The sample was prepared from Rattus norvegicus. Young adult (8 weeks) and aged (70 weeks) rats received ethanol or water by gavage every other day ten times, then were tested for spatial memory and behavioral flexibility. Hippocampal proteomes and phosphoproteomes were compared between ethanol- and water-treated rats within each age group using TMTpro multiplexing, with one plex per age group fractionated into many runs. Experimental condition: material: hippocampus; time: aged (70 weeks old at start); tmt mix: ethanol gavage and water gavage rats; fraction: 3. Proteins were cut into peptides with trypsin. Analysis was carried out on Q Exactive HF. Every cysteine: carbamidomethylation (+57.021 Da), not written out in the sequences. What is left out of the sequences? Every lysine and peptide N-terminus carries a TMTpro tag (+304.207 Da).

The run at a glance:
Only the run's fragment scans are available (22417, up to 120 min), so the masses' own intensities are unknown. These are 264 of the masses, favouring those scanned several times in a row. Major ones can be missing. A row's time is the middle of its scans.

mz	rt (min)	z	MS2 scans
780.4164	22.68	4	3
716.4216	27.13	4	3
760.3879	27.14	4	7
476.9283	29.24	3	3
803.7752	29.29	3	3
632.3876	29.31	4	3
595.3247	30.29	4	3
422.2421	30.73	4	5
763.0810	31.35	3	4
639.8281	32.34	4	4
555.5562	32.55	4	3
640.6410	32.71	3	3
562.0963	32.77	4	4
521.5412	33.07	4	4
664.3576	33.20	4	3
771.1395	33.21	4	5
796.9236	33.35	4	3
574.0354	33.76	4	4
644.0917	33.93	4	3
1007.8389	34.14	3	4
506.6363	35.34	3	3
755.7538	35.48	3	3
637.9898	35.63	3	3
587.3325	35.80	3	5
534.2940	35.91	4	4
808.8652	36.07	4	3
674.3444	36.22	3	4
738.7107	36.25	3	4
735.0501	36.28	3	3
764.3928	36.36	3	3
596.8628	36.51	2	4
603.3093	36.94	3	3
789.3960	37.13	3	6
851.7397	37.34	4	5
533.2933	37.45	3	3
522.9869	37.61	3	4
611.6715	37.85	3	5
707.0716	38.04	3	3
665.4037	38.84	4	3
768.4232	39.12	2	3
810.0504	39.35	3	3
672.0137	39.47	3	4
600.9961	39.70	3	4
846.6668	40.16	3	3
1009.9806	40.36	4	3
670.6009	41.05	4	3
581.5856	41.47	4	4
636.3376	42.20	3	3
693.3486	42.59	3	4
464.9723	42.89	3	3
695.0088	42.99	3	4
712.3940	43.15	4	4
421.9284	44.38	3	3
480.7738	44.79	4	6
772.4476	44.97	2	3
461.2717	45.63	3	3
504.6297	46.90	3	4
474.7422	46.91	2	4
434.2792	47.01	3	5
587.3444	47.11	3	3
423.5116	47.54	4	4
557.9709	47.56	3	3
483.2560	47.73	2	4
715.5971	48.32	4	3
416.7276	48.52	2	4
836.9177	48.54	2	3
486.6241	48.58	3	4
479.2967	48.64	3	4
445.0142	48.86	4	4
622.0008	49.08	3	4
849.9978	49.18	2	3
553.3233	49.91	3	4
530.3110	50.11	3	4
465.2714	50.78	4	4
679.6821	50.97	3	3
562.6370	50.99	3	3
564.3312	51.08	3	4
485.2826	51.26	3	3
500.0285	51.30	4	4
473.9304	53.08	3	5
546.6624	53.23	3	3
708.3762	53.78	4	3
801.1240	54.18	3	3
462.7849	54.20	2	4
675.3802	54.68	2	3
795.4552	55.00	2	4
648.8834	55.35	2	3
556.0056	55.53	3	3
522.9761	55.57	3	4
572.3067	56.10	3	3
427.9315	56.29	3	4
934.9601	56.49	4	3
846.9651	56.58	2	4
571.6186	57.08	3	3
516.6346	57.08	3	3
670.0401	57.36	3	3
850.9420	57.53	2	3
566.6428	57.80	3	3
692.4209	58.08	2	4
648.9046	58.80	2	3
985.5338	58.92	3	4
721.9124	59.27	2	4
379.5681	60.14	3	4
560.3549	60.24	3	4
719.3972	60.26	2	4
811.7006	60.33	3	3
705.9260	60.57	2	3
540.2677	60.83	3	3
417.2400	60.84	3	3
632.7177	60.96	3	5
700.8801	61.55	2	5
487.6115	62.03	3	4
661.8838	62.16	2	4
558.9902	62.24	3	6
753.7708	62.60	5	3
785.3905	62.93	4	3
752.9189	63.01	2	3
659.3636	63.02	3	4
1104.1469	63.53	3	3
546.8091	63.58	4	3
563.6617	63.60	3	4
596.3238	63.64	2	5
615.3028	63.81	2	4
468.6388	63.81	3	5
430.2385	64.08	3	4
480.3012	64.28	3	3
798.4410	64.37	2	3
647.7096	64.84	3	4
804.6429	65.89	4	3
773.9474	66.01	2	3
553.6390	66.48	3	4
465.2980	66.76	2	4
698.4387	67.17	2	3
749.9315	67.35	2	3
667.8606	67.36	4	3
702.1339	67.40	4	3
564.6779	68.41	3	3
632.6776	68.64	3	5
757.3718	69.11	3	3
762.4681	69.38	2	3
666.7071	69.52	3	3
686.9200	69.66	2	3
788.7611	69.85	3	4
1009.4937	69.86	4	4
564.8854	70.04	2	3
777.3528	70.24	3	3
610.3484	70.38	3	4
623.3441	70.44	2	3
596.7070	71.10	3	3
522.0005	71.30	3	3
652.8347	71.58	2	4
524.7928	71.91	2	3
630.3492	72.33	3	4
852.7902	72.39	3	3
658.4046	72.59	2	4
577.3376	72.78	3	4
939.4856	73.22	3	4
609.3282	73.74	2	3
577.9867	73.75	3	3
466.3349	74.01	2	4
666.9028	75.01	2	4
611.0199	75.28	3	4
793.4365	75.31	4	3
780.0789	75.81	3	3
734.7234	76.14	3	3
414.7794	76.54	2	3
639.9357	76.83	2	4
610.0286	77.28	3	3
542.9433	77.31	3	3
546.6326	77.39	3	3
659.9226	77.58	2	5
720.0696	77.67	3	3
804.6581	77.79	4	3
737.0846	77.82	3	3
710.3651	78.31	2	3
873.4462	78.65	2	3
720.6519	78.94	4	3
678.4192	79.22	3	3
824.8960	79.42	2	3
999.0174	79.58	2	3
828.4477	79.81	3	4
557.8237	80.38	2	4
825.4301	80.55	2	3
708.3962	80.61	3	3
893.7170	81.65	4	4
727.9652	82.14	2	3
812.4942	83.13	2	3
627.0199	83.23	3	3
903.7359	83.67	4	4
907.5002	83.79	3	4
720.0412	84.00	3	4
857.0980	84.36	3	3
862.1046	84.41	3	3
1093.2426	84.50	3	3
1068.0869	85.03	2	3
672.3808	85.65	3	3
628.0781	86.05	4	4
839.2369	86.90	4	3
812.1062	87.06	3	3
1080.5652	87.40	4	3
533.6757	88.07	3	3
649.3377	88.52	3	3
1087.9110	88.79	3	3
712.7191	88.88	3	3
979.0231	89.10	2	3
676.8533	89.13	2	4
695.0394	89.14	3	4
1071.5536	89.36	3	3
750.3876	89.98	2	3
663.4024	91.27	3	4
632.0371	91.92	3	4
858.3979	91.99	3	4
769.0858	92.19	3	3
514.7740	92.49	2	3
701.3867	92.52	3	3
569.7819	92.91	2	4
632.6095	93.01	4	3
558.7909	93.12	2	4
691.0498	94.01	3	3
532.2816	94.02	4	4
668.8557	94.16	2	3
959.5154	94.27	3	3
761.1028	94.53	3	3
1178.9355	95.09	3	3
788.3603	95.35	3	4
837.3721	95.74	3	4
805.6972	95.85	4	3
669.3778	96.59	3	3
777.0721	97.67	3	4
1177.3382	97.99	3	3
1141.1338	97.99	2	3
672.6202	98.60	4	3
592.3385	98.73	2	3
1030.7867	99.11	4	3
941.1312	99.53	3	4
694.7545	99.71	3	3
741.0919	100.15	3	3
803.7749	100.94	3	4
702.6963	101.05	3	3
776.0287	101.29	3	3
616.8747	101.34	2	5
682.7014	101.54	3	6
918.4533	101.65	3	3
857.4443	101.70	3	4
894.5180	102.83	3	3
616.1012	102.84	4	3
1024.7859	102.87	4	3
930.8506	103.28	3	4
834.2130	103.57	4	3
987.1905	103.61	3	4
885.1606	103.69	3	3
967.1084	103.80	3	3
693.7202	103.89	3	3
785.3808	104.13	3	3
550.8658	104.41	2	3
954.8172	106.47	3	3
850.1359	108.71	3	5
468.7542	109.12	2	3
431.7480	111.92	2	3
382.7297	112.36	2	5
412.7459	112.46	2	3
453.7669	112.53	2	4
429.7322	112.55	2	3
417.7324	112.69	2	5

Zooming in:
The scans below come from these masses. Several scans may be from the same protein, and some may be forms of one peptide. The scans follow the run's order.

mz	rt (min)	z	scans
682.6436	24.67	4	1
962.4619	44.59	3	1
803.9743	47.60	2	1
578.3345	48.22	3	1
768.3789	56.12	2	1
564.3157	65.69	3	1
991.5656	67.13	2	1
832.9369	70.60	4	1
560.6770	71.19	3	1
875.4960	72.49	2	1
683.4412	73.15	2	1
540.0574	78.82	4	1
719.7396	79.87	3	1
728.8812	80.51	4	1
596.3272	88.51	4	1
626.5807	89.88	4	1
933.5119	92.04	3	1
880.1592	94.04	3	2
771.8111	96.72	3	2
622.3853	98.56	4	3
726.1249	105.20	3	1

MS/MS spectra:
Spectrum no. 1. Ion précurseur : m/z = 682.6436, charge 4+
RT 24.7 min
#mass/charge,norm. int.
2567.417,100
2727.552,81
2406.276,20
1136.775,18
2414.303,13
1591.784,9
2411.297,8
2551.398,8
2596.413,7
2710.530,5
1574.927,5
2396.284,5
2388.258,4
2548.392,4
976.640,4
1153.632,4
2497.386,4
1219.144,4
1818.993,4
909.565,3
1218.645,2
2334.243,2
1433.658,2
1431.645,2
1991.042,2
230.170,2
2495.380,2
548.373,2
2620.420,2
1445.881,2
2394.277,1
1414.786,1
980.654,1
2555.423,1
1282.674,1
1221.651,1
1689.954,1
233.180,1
Assignments: 548.37: y2, 1136.78: y4, 1445.88: y7, 1574.93: y8, 1689.95: y9, 1818.99: y10, 1991.04: y12, 909.57: b3, 1153.63: b5, 1282.67: b6, 1591.78: b9, 2727.55: p
Peptide call: KGDEDEHGDKRPK [highly likely]
From: Probable ATP-dependent RNA helicase DDX23 (Ddx23, A6KC96)

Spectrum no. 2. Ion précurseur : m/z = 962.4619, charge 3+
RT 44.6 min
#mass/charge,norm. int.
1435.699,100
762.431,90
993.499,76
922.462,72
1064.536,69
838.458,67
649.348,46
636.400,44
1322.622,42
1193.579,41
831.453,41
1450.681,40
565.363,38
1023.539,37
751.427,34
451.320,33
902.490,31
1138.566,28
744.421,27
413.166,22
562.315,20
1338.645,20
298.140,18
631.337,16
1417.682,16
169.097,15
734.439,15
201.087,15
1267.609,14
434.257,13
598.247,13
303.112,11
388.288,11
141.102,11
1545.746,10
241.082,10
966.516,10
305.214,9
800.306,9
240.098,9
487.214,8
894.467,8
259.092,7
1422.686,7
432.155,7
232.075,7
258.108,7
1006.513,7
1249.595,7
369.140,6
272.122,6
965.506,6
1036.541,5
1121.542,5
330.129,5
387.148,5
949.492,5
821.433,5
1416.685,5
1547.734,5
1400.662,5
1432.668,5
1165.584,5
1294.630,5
Assignments: 451.32: y1, 565.36: y2, 636.40: y3, 751.43: y4, 838.46: y5, 966.52: y6, 1023.54: y7, 1138.57: y8, 1267.61: y9, 1338.65: y10, 1435.70: y11, 434.26: b1, 562.32: b2, 649.35: b3, 762.43: b4, 922.46: b5, 993.50: b6, 1064.54: b7, 1193.58: b8, 1322.62: b9, 1450.68: b10, 1547.73: b11, 821.43: y5-NH3, 949.49: y6-NH3, 1006.51: y7-NH3, 1121.54: y8-NH3, 1249.60: y9-H2O, 1417.68: y11-H2O, 1545.75: y12-H2O, 631.34: b3-H2O, 744.42: b4-H2O, 1432.67: b10-H2O, 734.44: a4, 894.47: a5, 965.51: a6, 1036.54: a7, 1165.58: a8, 1294.63: a9, 1422.69: a10, 141.10: internal PA-CO, 169.10: internal PA, 201.09: internal AE, 232.08: internal CA, 240.10: internal EQ-H2O, 241.08: internal EE-H2O, 258.11: internal EQ, 259.09: internal EE, 272.12: internal AAE, 298.14: internal PAE, 303.11: internal CAA, 330.13: internal AEE, 369.14: internal EEQ-H2O, 387.15: internal EEQ, 413.17: internal PAED, 432.16: internal CAAE, 598.25: internal PAEDGQ, 305.21: intact tag
Peptide call: EQSICAAEEQPAEDGQSDANK [almost certain]
From: SEC63 homolog, protein translocation regulator (Sec63, A0A8I5ZYJ9)

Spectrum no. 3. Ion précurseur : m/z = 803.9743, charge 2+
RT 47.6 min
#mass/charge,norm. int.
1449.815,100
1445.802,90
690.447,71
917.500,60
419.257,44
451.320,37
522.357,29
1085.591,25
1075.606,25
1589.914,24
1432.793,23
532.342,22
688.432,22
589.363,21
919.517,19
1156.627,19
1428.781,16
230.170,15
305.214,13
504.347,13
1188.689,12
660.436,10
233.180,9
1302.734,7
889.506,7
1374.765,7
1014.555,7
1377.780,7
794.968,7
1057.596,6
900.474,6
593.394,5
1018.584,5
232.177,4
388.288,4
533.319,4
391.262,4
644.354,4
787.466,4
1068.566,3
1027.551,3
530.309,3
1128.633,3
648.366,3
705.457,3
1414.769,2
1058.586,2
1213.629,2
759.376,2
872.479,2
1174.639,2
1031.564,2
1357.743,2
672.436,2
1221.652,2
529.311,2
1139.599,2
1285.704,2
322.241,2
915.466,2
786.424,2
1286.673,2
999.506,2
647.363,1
Assignments: 451.32: y1, 522.36: y2, 593.39: y3, 690.45: y4, 919.52: y6, 1018.58: y7, 1075.61: y8, 1188.69: y9, 419.26: b1, 532.34: b2, 589.36: b3, 688.43: b4, 917.50: b6, 1014.56: b7, 1085.59: b8, 1156.63: b9, 672.44: y4-H2O, 787.47: y5-NH3, 1057.60: y8-H2O, 1058.59: y8-NH3, 786.42: b5-NH3, 900.47: b6-NH3, 1068.57: b8-NH3, 1139.60: b9-NH3, 391.26: a1, 504.35: a2, 660.44: a4, 889.51: a6, 1128.63: a9, 794.97: p-H2O++, 305.21: intact tag
Peptide call: NIGVDNPAAK [almost certain]
From: T-complex protein 1 subunit beta (Cct2, Q5XIM9)

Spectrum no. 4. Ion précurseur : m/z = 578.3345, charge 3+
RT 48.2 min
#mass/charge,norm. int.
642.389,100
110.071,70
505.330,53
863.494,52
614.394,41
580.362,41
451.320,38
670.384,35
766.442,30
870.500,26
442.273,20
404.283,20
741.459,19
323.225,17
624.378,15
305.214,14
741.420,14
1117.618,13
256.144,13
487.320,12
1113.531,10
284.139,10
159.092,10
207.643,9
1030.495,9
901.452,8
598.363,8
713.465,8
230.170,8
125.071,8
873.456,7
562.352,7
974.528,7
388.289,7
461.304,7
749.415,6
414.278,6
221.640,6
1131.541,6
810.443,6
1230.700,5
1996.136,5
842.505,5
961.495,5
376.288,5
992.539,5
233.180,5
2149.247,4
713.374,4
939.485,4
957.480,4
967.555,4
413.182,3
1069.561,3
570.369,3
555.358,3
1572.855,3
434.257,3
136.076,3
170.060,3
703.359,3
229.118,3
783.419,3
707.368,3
Assignments: 451.32: y1, 580.36: y2, 766.44: y3, 863.49: y4, 992.54: y5, 404.28: b1, 505.33: b2, 642.39: b3, 741.46: b4, 870.50: b5, 967.56: b6, 562.35: y2-H2O, 749.42: y3-NH3, 974.53: y5-H2O, 487.32: b2-H2O, 624.38: b3-H2O, 376.29: a1, 614.39: a3, 713.47: a4, 842.51: a5, 229.12: internal VE, 256.14: internal PW-CO, 284.14: internal PW, 413.18: internal EPW, 110.07: imm H, 159.09: imm W, 305.21: intact tag
Peptide call: VTHVEPWEK [almost certain]
From: Pre-mRNA-splicing factor 38B (Prpf38b, Q6AXY7)

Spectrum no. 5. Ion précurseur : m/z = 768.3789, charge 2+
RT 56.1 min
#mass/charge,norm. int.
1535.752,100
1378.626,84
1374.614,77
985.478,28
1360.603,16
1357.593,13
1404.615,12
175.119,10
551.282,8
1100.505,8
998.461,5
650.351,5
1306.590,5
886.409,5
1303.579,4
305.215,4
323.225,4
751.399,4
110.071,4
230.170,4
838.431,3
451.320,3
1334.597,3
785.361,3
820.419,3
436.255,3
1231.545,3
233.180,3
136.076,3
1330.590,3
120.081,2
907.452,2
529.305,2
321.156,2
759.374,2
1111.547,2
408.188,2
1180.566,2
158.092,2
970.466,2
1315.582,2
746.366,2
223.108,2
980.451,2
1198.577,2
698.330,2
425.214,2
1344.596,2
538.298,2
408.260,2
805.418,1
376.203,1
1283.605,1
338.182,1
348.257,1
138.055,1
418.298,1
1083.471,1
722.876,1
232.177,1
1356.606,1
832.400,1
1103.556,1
Assignments: 175.12: y1, 338.18: y2, 425.21: y3, 538.30: y4, 698.33: y5, 785.36: y6, 886.41: y7, 985.48: y8, 1100.51: y9, 436.26: b1, 551.28: b2, 650.35: b3, 751.40: b4, 838.43: b5, 998.46: b6, 1111.55: b7, 1198.58: b8, 158.09: y1-NH3, 321.16: y2-NH3, 408.19: y3-NH3, 1083.47: y9-NH3, 820.42: b5-H2O, 980.45: b6-H2O, 1180.57: b8-H2O, 408.26: a1, 970.47: a6, 759.37: p-H2O++, 1535.75: p, 136.08: imm Y, 305.22: intact tag
Peptide call: MDVTSCISYR [almost certain]
From: Influenza virus NS1A binding protein (Predicted), isoform CRA_b (Ivns1abp, A6ICS0)

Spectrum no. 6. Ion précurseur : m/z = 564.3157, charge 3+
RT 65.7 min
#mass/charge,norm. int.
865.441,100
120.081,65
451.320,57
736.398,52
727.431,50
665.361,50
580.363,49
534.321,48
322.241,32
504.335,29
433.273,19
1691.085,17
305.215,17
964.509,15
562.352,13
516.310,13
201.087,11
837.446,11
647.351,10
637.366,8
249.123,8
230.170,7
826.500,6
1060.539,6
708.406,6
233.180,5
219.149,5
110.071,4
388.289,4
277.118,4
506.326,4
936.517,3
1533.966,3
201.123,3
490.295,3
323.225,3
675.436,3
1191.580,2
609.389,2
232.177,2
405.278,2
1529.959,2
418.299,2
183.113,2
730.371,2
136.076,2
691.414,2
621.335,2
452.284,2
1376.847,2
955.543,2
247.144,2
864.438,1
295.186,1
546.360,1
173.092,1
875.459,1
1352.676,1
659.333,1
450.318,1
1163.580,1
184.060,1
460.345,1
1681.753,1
Assignments: 451.32: y1, 580.36: y2, 727.43: y3, 826.50: y4, 955.54: y5, 433.27: b1, 534.32: b2, 665.36: b3, 736.40: b4, 865.44: b5, 964.51: b6, 562.35: y2-H2O, 516.31: b2-H2O, 647.35: b3-H2O, 405.28: a1, 506.33: a2, 637.37: a3, 708.41: a4, 837.45: a5, 936.52: a6, 173.09: internal AE-CO, 201.09: internal AE, 219.15: internal VF-CO, 247.14: internal VF, 249.12: internal FE-CO, 277.12: internal FE, 120.08: imm F, 305.22: intact tag
Peptide call: QTMAEVFEK [almost certain]
From: SEC63 homolog, protein translocation regulator (Sec63, A0A8I5ZYJ9)

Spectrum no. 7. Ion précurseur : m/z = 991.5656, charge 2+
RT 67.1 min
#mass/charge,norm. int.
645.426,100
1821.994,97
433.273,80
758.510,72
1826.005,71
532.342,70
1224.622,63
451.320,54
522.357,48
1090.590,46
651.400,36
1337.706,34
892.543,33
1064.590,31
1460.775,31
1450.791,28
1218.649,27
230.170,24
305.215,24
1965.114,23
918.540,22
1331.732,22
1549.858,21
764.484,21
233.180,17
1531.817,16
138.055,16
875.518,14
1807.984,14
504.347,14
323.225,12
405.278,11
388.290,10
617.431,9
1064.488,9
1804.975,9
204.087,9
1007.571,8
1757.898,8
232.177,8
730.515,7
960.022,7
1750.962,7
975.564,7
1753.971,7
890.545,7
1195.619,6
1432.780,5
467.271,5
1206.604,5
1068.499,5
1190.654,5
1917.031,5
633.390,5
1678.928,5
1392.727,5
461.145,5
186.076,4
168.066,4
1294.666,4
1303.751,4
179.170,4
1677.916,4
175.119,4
Assignments: 451.32: y1, 522.36: y2, 651.40: y3, 764.48: y4, 892.54: y5, 1007.57: y6, 1064.59: y7, 1224.62: y8, 1337.71: y9, 1450.79: y10, 1549.86: y11, 433.27: b1, 532.34: b2, 645.43: b3, 758.51: b4, 918.54: b5, 975.56: b6, 1090.59: b7, 1218.65: b8, 1331.73: b9, 1460.78: b10, 1531.82: b11, 633.39: y3-H2O, 875.52: y5-NH3, 1206.60: y8-H2O, 1432.78: y10-H2O, 405.28: a1, 504.35: a2, 617.43: a3, 730.52: a4, 890.55: a5, 1190.65: a8, 461.15: internal CGDQ, 305.22: intact tag
Peptide call: QVLICGDQLEAK [almost certain]
From: Metalloreductase STEAP3 (Steap3, Q5RKL5)

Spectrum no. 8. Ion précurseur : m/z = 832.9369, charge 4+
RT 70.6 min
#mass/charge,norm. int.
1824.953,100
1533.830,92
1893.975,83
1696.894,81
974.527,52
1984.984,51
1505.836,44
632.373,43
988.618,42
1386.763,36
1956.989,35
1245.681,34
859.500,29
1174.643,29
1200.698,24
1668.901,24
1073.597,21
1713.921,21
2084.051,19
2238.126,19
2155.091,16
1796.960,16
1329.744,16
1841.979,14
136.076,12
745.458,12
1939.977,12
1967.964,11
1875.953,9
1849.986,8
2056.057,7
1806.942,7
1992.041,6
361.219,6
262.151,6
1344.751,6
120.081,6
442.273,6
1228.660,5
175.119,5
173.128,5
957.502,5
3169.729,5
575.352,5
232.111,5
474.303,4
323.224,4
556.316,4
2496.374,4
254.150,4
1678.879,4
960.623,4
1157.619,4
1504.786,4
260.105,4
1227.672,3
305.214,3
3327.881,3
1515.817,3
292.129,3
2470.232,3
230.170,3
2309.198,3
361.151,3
Assignments: 175.12: y1, 262.15: y2, 361.22: y3, 474.30: y4, 575.35: y5, 632.37: y6, 745.46: y7, 859.50: y8, 974.53: y9, 1073.60: y10, 1174.64: y11, 1245.68: y12, 1344.75: y13, 1504.79: y14, 442.27: b1, 556.32: b2, 988.62: b3, 1200.70: b5, 1329.74: b6, 1386.76: b7, 1533.83: b8, 1696.89: b9, 1824.95: b10, 1984.98: b11, 2084.05: b12, 2155.09: b13, 2470.23: b16, 957.50: y9-NH3, 1157.62: y11-NH3, 1227.67: y12-H2O, 1228.66: y12-NH3, 1515.82: b8-H2O, 1678.88: b9-H2O, 1806.94: b10-H2O, 1967.96: b11-NH3, 2238.13: b14-H2O, 960.62: a3, 1505.84: a8, 1668.90: a9, 1796.96: a10, 1956.99: a11, 2056.06: a12, 232.11: internal CV-CO, 260.11: internal CV, 292.13: internal YQ, 120.08: imm F, 136.08: imm Y, 305.21: intact tag
Peptide call: HNKPDEGFYQCVATVDNLGTIVSR [almost certain]
From: Neogenin (Neo1, P97603)

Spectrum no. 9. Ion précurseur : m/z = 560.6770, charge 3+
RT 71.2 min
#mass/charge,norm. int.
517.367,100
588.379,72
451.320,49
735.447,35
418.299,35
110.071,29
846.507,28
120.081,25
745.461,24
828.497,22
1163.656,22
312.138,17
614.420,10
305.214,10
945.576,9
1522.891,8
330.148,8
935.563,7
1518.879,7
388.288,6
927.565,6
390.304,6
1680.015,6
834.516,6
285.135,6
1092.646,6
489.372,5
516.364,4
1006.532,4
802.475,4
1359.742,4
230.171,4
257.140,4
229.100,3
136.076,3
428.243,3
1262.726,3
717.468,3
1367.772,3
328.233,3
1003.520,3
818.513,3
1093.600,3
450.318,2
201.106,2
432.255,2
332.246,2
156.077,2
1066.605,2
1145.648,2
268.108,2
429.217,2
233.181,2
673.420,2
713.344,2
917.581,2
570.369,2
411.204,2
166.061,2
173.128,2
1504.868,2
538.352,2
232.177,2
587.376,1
Assignments: 451.32: y1, 588.38: y2, 735.45: y3, 834.52: y4, 935.56: y5, 1066.61: y6, 1163.66: y7, 1262.73: y8, 418.30: b1, 517.37: b2, 614.42: b3, 745.46: b4, 846.51: b5, 945.58: b6, 1092.65: b7, 570.37: y2-H2O, 1145.65: y7-H2O, 828.50: b5-H2O, 927.57: b6-H2O, 390.30: a1, 489.37: a2, 717.47: a4, 818.51: a5, 917.58: a6, 1680.02: p, 201.11: internal PM-CO, 229.10: internal PM, 257.14: internal FH-CO, 285.14: internal FH, 312.14: internal PMT-H2O, 330.15: internal PMT, 429.22: internal VPMT, 713.34: internal PMTVFH, 110.07: imm H, 120.08: imm F, 305.21: intact tag
Peptide call: LVPMTVFHK [almost certain]
From: Prolyl endopeptidase-like (Prepl, Q5HZA6)

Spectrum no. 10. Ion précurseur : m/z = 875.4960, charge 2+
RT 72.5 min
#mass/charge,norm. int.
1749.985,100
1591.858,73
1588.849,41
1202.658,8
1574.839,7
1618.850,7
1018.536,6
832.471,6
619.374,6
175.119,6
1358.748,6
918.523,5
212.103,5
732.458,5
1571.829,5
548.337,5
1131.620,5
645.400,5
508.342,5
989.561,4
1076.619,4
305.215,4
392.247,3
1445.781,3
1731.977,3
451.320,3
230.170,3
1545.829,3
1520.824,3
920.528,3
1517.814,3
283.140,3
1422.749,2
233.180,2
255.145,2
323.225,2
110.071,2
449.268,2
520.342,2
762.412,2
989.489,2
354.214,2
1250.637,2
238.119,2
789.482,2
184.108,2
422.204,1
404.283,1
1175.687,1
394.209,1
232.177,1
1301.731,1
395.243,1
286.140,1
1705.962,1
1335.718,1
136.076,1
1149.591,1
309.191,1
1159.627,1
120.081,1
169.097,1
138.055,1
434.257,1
Assignments: 175.12: y1, 832.47: y7, 1018.54: y9, 1131.62: y10, 1202.66: y11, 1301.73: y12, 1358.75: y13, 392.25: b1, 449.27: b2, 548.34: b3, 619.37: b4, 732.46: b5, 789.48: b6, 918.52: b7, 989.56: b8, 1149.59: b9, 1250.64: b10, 520.34: a3, 1749.99: p, 305.22: intact tag
Peptide call: SGVALGEACTIVLR [almost certain]
From: T-complex protein 1 subunit beta (Cct2, Q5XIM9)

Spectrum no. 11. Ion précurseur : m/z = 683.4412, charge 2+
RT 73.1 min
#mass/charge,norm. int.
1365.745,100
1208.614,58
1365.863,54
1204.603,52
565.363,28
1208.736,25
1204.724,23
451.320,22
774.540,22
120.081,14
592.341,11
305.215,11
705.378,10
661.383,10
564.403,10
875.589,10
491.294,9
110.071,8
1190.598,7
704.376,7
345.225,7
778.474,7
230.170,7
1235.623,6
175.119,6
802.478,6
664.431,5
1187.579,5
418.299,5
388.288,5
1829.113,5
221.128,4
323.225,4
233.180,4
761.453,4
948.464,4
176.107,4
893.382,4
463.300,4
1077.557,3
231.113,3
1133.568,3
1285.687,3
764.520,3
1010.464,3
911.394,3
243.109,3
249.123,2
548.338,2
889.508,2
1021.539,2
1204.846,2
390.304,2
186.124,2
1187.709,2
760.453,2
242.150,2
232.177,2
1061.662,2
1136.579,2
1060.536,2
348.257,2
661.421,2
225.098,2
Assignments: none
Peptide call: not identified
Some peaks fit a peptide that may have been co-isolated: IQDVMEGLR [z=2] - 175.12: y1, 345.23: y3, 661.38: b3, 704.38: y6, 760.45: b4, 1077.56: b7

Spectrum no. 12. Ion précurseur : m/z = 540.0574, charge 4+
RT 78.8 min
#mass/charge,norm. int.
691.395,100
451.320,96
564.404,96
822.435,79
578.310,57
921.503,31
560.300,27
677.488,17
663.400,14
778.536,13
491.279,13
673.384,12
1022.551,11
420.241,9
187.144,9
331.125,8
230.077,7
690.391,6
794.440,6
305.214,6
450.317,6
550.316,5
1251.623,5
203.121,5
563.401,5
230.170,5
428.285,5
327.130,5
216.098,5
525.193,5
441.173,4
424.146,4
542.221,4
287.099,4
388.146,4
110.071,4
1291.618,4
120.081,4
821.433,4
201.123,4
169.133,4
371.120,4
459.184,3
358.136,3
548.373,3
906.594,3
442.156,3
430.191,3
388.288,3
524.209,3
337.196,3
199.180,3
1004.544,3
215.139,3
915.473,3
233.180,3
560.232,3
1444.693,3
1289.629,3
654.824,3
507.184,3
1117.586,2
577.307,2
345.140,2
Assignments: 451.32: y1, 564.40: y2, 677.49: y3, 778.54: y4, 906.59: y6, 420.24: b1, 491.28: b2, 578.31: b3, 691.40: b4, 822.44: b5, 921.50: b6, 1022.55: b7, 1251.62: b9, 560.30: b3-H2O, 673.38: b4-H2O, 1004.54: b7-H2O, 1291.62: b10-NH3, 550.32: a3, 663.40: a4, 794.44: a5, 187.14: internal TI-CO, 201.12: internal SL, 215.14: internal TI, 216.10: internal TN, 230.08: internal ND, 287.10: internal NDG, 331.13: internal TND, 345.14: internal DGAT, 358.14: internal NDGA, 388.15: internal TNDG, 430.19: internal VTND, 305.21: intact tag
Peptide call: DASLMVTNDGATILK [almost certain]
From: T-complex protein 1 subunit beta (Cct2, Q5XIM9)

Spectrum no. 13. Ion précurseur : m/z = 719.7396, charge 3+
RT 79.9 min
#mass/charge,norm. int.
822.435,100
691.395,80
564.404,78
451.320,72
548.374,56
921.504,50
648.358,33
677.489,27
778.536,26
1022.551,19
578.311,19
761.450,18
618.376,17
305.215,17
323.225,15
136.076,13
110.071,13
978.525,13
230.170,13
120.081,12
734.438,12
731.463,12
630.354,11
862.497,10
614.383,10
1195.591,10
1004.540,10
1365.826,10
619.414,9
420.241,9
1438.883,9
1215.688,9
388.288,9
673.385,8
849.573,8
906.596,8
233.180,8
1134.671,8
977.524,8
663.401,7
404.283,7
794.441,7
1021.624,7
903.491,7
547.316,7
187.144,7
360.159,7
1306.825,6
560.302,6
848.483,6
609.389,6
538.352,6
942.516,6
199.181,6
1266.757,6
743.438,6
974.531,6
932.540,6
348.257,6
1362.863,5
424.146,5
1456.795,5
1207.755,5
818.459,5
Same neutral mass as scan 12, at another charge. The peaks in common include that scan's b5, b6, b7, y1, y2, y3, y4 and y6.
Assignments: 451.32: y1, 564.40: y2, 677.49: y3, 778.54: y4, 849.57: y5, 906.60: y6, 1021.62: y7, 420.24: b1, 578.31: b3, 691.40: b4, 822.44: b5, 921.50: b6, 1022.55: b7, 560.30: b3-H2O, 673.39: b4-H2O, 903.49: b6-H2O, 1004.54: b7-H2O, 663.40: a4, 794.44: a5, 305.22: intact tag
Peptide call: DASLMVTNDGATILK [almost certain]
From: T-complex protein 1 subunit beta (Cct2, Q5XIM9)

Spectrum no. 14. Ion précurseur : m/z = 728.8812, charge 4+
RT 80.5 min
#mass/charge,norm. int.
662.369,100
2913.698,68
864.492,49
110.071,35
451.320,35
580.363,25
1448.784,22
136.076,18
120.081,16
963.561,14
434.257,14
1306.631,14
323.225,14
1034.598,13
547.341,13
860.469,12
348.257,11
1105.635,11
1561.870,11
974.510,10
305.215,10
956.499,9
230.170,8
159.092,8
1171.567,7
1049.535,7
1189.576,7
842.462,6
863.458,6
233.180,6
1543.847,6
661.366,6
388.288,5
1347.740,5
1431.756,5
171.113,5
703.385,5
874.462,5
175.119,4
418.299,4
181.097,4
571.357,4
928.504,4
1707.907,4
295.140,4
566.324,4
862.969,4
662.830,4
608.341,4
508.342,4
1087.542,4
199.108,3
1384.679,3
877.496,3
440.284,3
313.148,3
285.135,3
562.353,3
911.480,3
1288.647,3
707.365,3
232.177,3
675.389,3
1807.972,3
Assignments: 451.32: y1, 580.36: y2, 864.49: y4, 963.56: y5, 1034.60: y6, 1105.64: y7, 1347.74: y9, 1448.78: y10, 1561.87: y11, 862.97: y12++, 1807.97: y13, 434.26: b1, 547.34: b2, 662.37: b3, 860.47: b5, 974.51: b6, 562.35: y2-H2O, 608.34: y8-H2O++, 1431.76: y10-NH3, 1543.85: y11-H2O, 1707.91: y12-NH3, 842.46: b5-H2O, 956.50: b6-H2O, 1087.54: b7-H2O, 1171.57: b8-NH3, 171.11: internal AV, 181.10: internal PT-H2O, 199.11: internal PT, 285.14: internal HF, 110.07: imm H, 120.08: imm F, 136.08: imm Y, 305.22: intact tag
Peptide call: ELDPTNMT(-18.01)YITNQAAVHFEK [highly likely]
From: Stress-induced-phosphoprotein 1 (Stip1, O35814)

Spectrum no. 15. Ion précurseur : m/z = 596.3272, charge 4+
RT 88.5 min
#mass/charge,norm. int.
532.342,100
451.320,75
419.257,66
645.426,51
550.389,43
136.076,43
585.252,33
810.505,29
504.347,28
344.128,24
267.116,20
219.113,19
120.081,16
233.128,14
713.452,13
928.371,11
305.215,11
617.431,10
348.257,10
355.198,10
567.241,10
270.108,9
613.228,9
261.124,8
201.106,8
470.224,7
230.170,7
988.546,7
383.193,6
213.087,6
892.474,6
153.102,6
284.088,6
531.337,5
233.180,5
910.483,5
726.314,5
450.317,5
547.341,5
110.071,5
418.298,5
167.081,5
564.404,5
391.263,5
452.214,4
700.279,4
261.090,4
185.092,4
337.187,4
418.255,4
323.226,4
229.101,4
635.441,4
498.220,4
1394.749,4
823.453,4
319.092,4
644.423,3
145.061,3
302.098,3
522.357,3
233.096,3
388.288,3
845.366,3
Assignments: 451.32: y1, 550.39: y2, 713.45: y3, 810.51: y4, 1394.75: y10, 419.26: b1, 532.34: b2, 645.43: b3, 988.55: b6, 391.26: a1, 504.35: a2, 617.43: a3, 185.09: internal DP-CO, 201.11: internal PM-CO, 213.09: internal DP, 229.10: internal PM, 233.13: internal PY-CO, 261.12: internal PY, 270.11: internal PN(+0.98)G, 344.13: internal PMD, 383.19: internal PN(+0.98)GL, 470.22: internal PN(+0.98)GLS, 585.25: internal PN(+0.98)GLSD, 613.23: internal PMDPN(+0.98)G, 136.08: imm Y, 305.22: intact tag
Peptide call: NLIPMDPN(+0.98)GLSDPYVK [highly likely]
From: Protein kinase C alpha type (Prkca, P05696) (or a close relative)

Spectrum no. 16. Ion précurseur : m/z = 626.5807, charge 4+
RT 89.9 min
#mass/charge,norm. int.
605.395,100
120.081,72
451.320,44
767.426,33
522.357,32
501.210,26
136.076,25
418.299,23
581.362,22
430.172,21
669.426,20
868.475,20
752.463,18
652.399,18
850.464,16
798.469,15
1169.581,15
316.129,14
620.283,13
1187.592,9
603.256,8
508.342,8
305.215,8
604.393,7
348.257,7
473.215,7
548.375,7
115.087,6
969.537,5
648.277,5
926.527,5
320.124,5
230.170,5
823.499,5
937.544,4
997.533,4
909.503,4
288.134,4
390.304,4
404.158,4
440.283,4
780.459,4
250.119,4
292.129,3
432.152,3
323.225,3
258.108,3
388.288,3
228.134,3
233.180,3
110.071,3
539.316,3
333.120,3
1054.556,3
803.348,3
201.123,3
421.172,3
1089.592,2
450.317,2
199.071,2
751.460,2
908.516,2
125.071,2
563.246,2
Assignments: 451.32: y1, 522.36: y2, 669.43: y3, 798.47: y4, 926.53: y5, 1089.59: y6, 418.30: b1, 581.36: b2, 652.40: b3, 767.43: b4, 868.48: b5, 1187.59: b8, 780.46: y4-H2O, 908.52: y5-H2O, 909.50: y5-NH3, 850.46: b5-H2O, 997.53: b6-H2O, 1054.56: b7-H2O, 1169.58: b8-H2O, 390.30: a1, 228.13: internal IN, 258.11: internal QE, 292.13: internal YQ, 320.12: internal FGD, 421.17: internal YQE, 120.08: imm F, 136.08: imm Y, 305.22: intact tag
Peptide call: IYADTFGDINYQEFAK [almost certain]
From: 116 kDa U5 small nuclear ribonucleoprotein component (Eftud2, F1LM66)

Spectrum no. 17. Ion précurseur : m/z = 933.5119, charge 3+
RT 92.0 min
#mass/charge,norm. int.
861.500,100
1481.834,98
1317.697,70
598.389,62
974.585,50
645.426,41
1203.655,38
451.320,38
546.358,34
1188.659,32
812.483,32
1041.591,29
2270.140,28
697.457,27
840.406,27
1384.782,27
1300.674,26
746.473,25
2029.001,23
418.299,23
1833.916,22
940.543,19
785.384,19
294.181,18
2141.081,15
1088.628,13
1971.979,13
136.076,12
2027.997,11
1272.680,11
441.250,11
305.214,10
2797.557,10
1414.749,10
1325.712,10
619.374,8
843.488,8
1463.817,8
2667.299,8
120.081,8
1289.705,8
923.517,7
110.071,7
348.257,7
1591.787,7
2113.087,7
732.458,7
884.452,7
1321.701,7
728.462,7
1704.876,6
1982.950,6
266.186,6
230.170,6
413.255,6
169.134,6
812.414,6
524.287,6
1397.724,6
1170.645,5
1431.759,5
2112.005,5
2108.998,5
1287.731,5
Assignments: 451.32: y1, 598.39: y2, 697.46: y3, 812.48: y4, 940.54: y5, 1041.59: y6, 1188.66: y7, 1287.73: y8, 1384.78: y9, 1481.83: y10, 418.30: b1, 546.36: b2, 645.43: b3, 746.47: b4, 861.50: b5, 974.59: b6, 1088.63: b7, 1203.66: b8, 1317.70: b9, 1414.75: b10, 923.52: y5-NH3, 1170.65: y7-H2O, 1463.82: y10-H2O, 728.46: b4-H2O, 843.49: b5-H2O, 1300.67: b9-NH3, 1397.72: b10-NH3, 1289.71: a9, 294.18: internal PPV, 441.25: internal PPVF, 120.08: imm F, 305.21: intact tag
Peptide call: IQVTDINDNPPVFTQDVFK [almost certain]
From: RCG49295, isoform CRA_h (Pcdhgb2, A6J391)

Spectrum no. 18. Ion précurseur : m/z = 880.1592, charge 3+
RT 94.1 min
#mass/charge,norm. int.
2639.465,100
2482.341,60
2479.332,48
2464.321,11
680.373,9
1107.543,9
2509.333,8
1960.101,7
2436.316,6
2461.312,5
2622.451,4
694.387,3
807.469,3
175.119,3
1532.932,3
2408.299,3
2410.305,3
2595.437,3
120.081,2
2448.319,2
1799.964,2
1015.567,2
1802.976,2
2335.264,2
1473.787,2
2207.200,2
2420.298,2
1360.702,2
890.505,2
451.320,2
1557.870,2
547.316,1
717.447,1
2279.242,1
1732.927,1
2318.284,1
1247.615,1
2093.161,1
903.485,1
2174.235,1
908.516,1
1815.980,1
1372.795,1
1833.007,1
Assignments: 175.12: y1, 680.37: y6, 1107.54: y11, 547.32: b3, 694.39: b4, 807.47: b5, 908.52: b6, 890.51: b6-H2O, 120.08: imm F
Peptide call: GANFITQILLRPGASDLTGSFR [highly likely]
From: Dolichol-phosphate mannosyltransferase subunit 1 (rCG_32280, A6JXN6)

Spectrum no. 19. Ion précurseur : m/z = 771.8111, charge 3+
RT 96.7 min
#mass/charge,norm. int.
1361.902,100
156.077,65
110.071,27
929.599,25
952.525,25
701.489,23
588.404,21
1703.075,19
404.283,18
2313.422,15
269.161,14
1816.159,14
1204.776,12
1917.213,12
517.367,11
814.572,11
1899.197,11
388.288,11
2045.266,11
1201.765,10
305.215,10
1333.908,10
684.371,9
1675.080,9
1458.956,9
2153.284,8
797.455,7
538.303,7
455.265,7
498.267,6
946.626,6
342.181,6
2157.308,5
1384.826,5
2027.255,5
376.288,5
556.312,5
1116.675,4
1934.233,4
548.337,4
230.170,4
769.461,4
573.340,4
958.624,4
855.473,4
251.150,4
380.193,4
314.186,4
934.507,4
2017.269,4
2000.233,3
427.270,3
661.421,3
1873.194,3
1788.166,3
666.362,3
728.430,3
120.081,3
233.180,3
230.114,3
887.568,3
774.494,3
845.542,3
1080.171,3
Assignments: 156.08: y1, 269.16: y2, 498.27: y4, 855.47: y7, 952.53: y8, 1384.83: y9, 404.28: b1, 517.37: b2, 588.40: b3, 701.49: b4, 814.57: b5, 929.60: b6, 1361.90: b7, 1458.96: b8, 1703.08: b10, 1816.16: b11, 1917.21: b12, 2045.27: b13, 251.15: y2-H2O, 380.19: y3-NH3, 934.51: y8-H2O, 1899.20: b12-H2O, 2027.26: b13-H2O, 376.29: a1, 1333.91: a7, 1675.08: a10, 1788.17: a11, 2017.27: a13, 2313.42: p, 230.11: internal TQ, 342.18: internal PPF, 455.27: internal PPFL, 548.34: internal DK, 556.31: internal PPFLT, 661.42: internal LDK, 684.37: internal PPFLTQ, 110.07: imm H, 120.08: imm F, 305.22: intact tag
Peptide call: VLALLDKPPFLTQLH [almost certain]
From: Protein kinase C alpha type (Prkca, P05696)

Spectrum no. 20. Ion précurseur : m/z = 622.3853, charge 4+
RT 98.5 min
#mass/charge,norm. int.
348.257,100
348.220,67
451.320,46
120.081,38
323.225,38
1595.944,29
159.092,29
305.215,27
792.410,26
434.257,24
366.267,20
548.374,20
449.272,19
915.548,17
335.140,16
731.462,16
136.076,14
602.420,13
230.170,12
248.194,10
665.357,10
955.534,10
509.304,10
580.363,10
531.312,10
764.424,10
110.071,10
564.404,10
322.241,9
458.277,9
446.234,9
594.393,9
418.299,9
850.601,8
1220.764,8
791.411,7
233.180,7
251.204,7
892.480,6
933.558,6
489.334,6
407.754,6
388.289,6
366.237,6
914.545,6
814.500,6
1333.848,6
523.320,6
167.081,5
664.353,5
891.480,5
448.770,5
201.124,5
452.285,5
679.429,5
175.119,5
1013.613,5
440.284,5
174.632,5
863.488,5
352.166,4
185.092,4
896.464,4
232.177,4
Assignments: 451.32: y1, 580.36: y2, 679.43: y3, 418.30: b1, 850.60: b2, 1220.76: b5, 1333.85: b6, 1595.94: b8, 120.08: imm F, 159.09: imm W, 305.22: intact tag
Peptide call: LKPWSLFDVLVEK [almost certain]
From: non-specific serine/threonine protein kinase (Srpk2, A0A8I6GM61)

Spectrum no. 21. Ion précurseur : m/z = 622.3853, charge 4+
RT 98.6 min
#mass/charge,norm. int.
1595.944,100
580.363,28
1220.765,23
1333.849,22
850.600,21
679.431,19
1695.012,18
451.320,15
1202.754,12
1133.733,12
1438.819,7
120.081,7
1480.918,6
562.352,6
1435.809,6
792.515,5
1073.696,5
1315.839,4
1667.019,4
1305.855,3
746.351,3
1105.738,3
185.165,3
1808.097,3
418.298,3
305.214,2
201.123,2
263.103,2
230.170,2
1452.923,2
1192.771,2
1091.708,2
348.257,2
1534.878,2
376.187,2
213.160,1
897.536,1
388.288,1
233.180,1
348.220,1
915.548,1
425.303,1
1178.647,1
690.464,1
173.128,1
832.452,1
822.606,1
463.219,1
Same precursor as scan 20 and at about the same time. The peaks in common include that scan's b1, b2, b5, b6, b8, y1, y2 and y3.
Assignments: 451.32: y1, 580.36: y2, 679.43: y3, 792.52: y4, 418.30: b1, 850.60: b2, 1133.73: b4, 1220.77: b5, 1333.85: b6, 1480.92: b7, 1595.94: b8, 1695.01: b9, 1808.10: b10, 562.35: y2-H2O, 1202.75: b5-H2O, 1315.84: b6-H2O, 822.61: a2, 1105.74: a4, 1192.77: a5, 1305.86: a6, 1452.92: a7, 1667.02: a9, 173.13: internal SL-CO, 185.17: internal VL-CO, 201.12: internal SL, 213.16: internal VL, 263.10: internal FD, 376.19: internal LFD, 463.22: internal SLFD, 746.35: internal PWSLFD, 120.08: imm F, 305.21: intact tag
Peptide call: LKPWSLFDVLVEK [almost certain]
From: non-specific serine/threonine protein kinase (Srpk2, A0A8I6GM61)

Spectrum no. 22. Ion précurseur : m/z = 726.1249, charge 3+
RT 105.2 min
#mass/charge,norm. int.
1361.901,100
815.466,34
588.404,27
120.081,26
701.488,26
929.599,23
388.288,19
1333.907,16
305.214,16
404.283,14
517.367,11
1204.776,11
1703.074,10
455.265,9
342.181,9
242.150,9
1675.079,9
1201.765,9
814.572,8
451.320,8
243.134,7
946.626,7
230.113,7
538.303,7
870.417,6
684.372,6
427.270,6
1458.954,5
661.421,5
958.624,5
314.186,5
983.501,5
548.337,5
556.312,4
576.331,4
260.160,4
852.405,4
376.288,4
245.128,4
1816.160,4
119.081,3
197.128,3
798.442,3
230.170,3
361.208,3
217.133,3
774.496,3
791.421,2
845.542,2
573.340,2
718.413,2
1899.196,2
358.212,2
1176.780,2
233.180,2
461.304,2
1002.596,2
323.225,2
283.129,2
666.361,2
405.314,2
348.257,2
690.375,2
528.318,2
Relative to scan 19, this peptide measures about 137.06 Da lighter. The peaks in common include that scan's b3, b4, b5, b6, b7, b8, b10 and b11. Moved by the same mass: that scan's y4 to 361.21 (y3 here), y7 to 718.41 (y6 here), y8 to 815.47 (y7 here).
Assignments: 260.16: y2, 361.21: y3, 718.41: y6, 815.47: y7, 404.28: b1, 517.37: b2, 588.40: b3, 701.49: b4, 814.57: b5, 929.60: b6, 1361.90: b7, 1458.95: b8, 1703.07: b10, 1816.16: b11, 242.15: y2-H2O, 243.13: y2-NH3, 798.44: y7-NH3, 1899.20: b12-H2O, 376.29: a1, 1333.91: a7, 1675.08: a10, 217.13: internal PF-CO, 230.11: internal TQ, 245.13: internal PF, 342.18: internal PPF, 358.21: internal PFL, 455.27: internal PPFL, 548.34: internal DK, 556.31: internal PPFLT, 661.42: internal LDK, 684.37: internal PPFLTQ, 120.08: imm F, 305.21: intact tag
Peptide call: VLALLDKPPFLTQL [almost certain]
From: Protein kinase C alpha type (Prkca, P05696)

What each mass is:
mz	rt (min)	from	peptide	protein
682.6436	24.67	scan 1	KGDEDEHGDKRPK	Ddx23
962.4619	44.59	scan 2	EQSICAAEEQPAEDGQSDANK	Sec63
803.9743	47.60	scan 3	NIGVDNPAAK	Cct2
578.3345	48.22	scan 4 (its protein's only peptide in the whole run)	VTHVEPWEK	Prpf38b (rests on one peptide)
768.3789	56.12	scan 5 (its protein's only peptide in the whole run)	MDVTSCISYR	Ivns1abp (rests on one peptide)
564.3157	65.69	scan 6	QTMAEVFEK	Sec63
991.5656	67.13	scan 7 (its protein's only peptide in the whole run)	QVLICGDQLEAK	Steap3 (rests on one peptide)
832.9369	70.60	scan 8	HNKPDEGFYQCVATVDNLGTIVSR	Neo1
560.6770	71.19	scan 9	LVPMTVFHK	Prepl
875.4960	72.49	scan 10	SGVALGEACTIVLR	Cct2
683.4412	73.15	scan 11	unassigned	-
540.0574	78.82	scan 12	DASLMVTNDGATILK	Cct2
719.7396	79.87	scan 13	DASLMVTNDGATILK	Cct2
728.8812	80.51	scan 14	ELDPTNMT(-18.01)YITNQAAVHFEK	Stip1
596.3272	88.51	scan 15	NLIPMDPN(+0.98)GLSDPYVK	Prkca (or a close relative)
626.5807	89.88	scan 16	IYADTFGDINYQEFAK	Eftud2
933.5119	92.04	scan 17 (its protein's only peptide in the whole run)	IQVTDINDNPPVFTQDVFK	Pcdhgb2 (rests on one peptide)
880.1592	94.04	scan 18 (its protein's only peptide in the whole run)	GANFITQILLRPGASDLTGSFR	Dolichol-phosphate mannosyltransferase subunit 1 (A6JXN6) (rests on one peptide)
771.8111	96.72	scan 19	VLALLDKPPFLTQLH	Prkca
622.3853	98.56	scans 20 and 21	LKPWSLFDVLVEK	Srpk2
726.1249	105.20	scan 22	VLALLDKPPFLTQL	Prkca

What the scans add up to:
- Scans 2 and 6: 2 peptides of SEC63 homolog, protein translocation regulator (Sec63, A0A8I5ZYJ9). These scans cover residues 477-506 of its 760 residues.
- Scans 3, 10, 12 and 13: 3 peptides of T-complex protein 1 subunit beta (Cct2, Q5XIM9). These scans cover residues 58-82 and 363-376 of its 535 residues.
- Scans 15, 19 and 22: 3 peptides of Protein kinase C alpha type (Prkca, P05696). These scans cover residues 182-197 and 390-404 of its 672 residues. 1 of the peptides could also come from a close relative.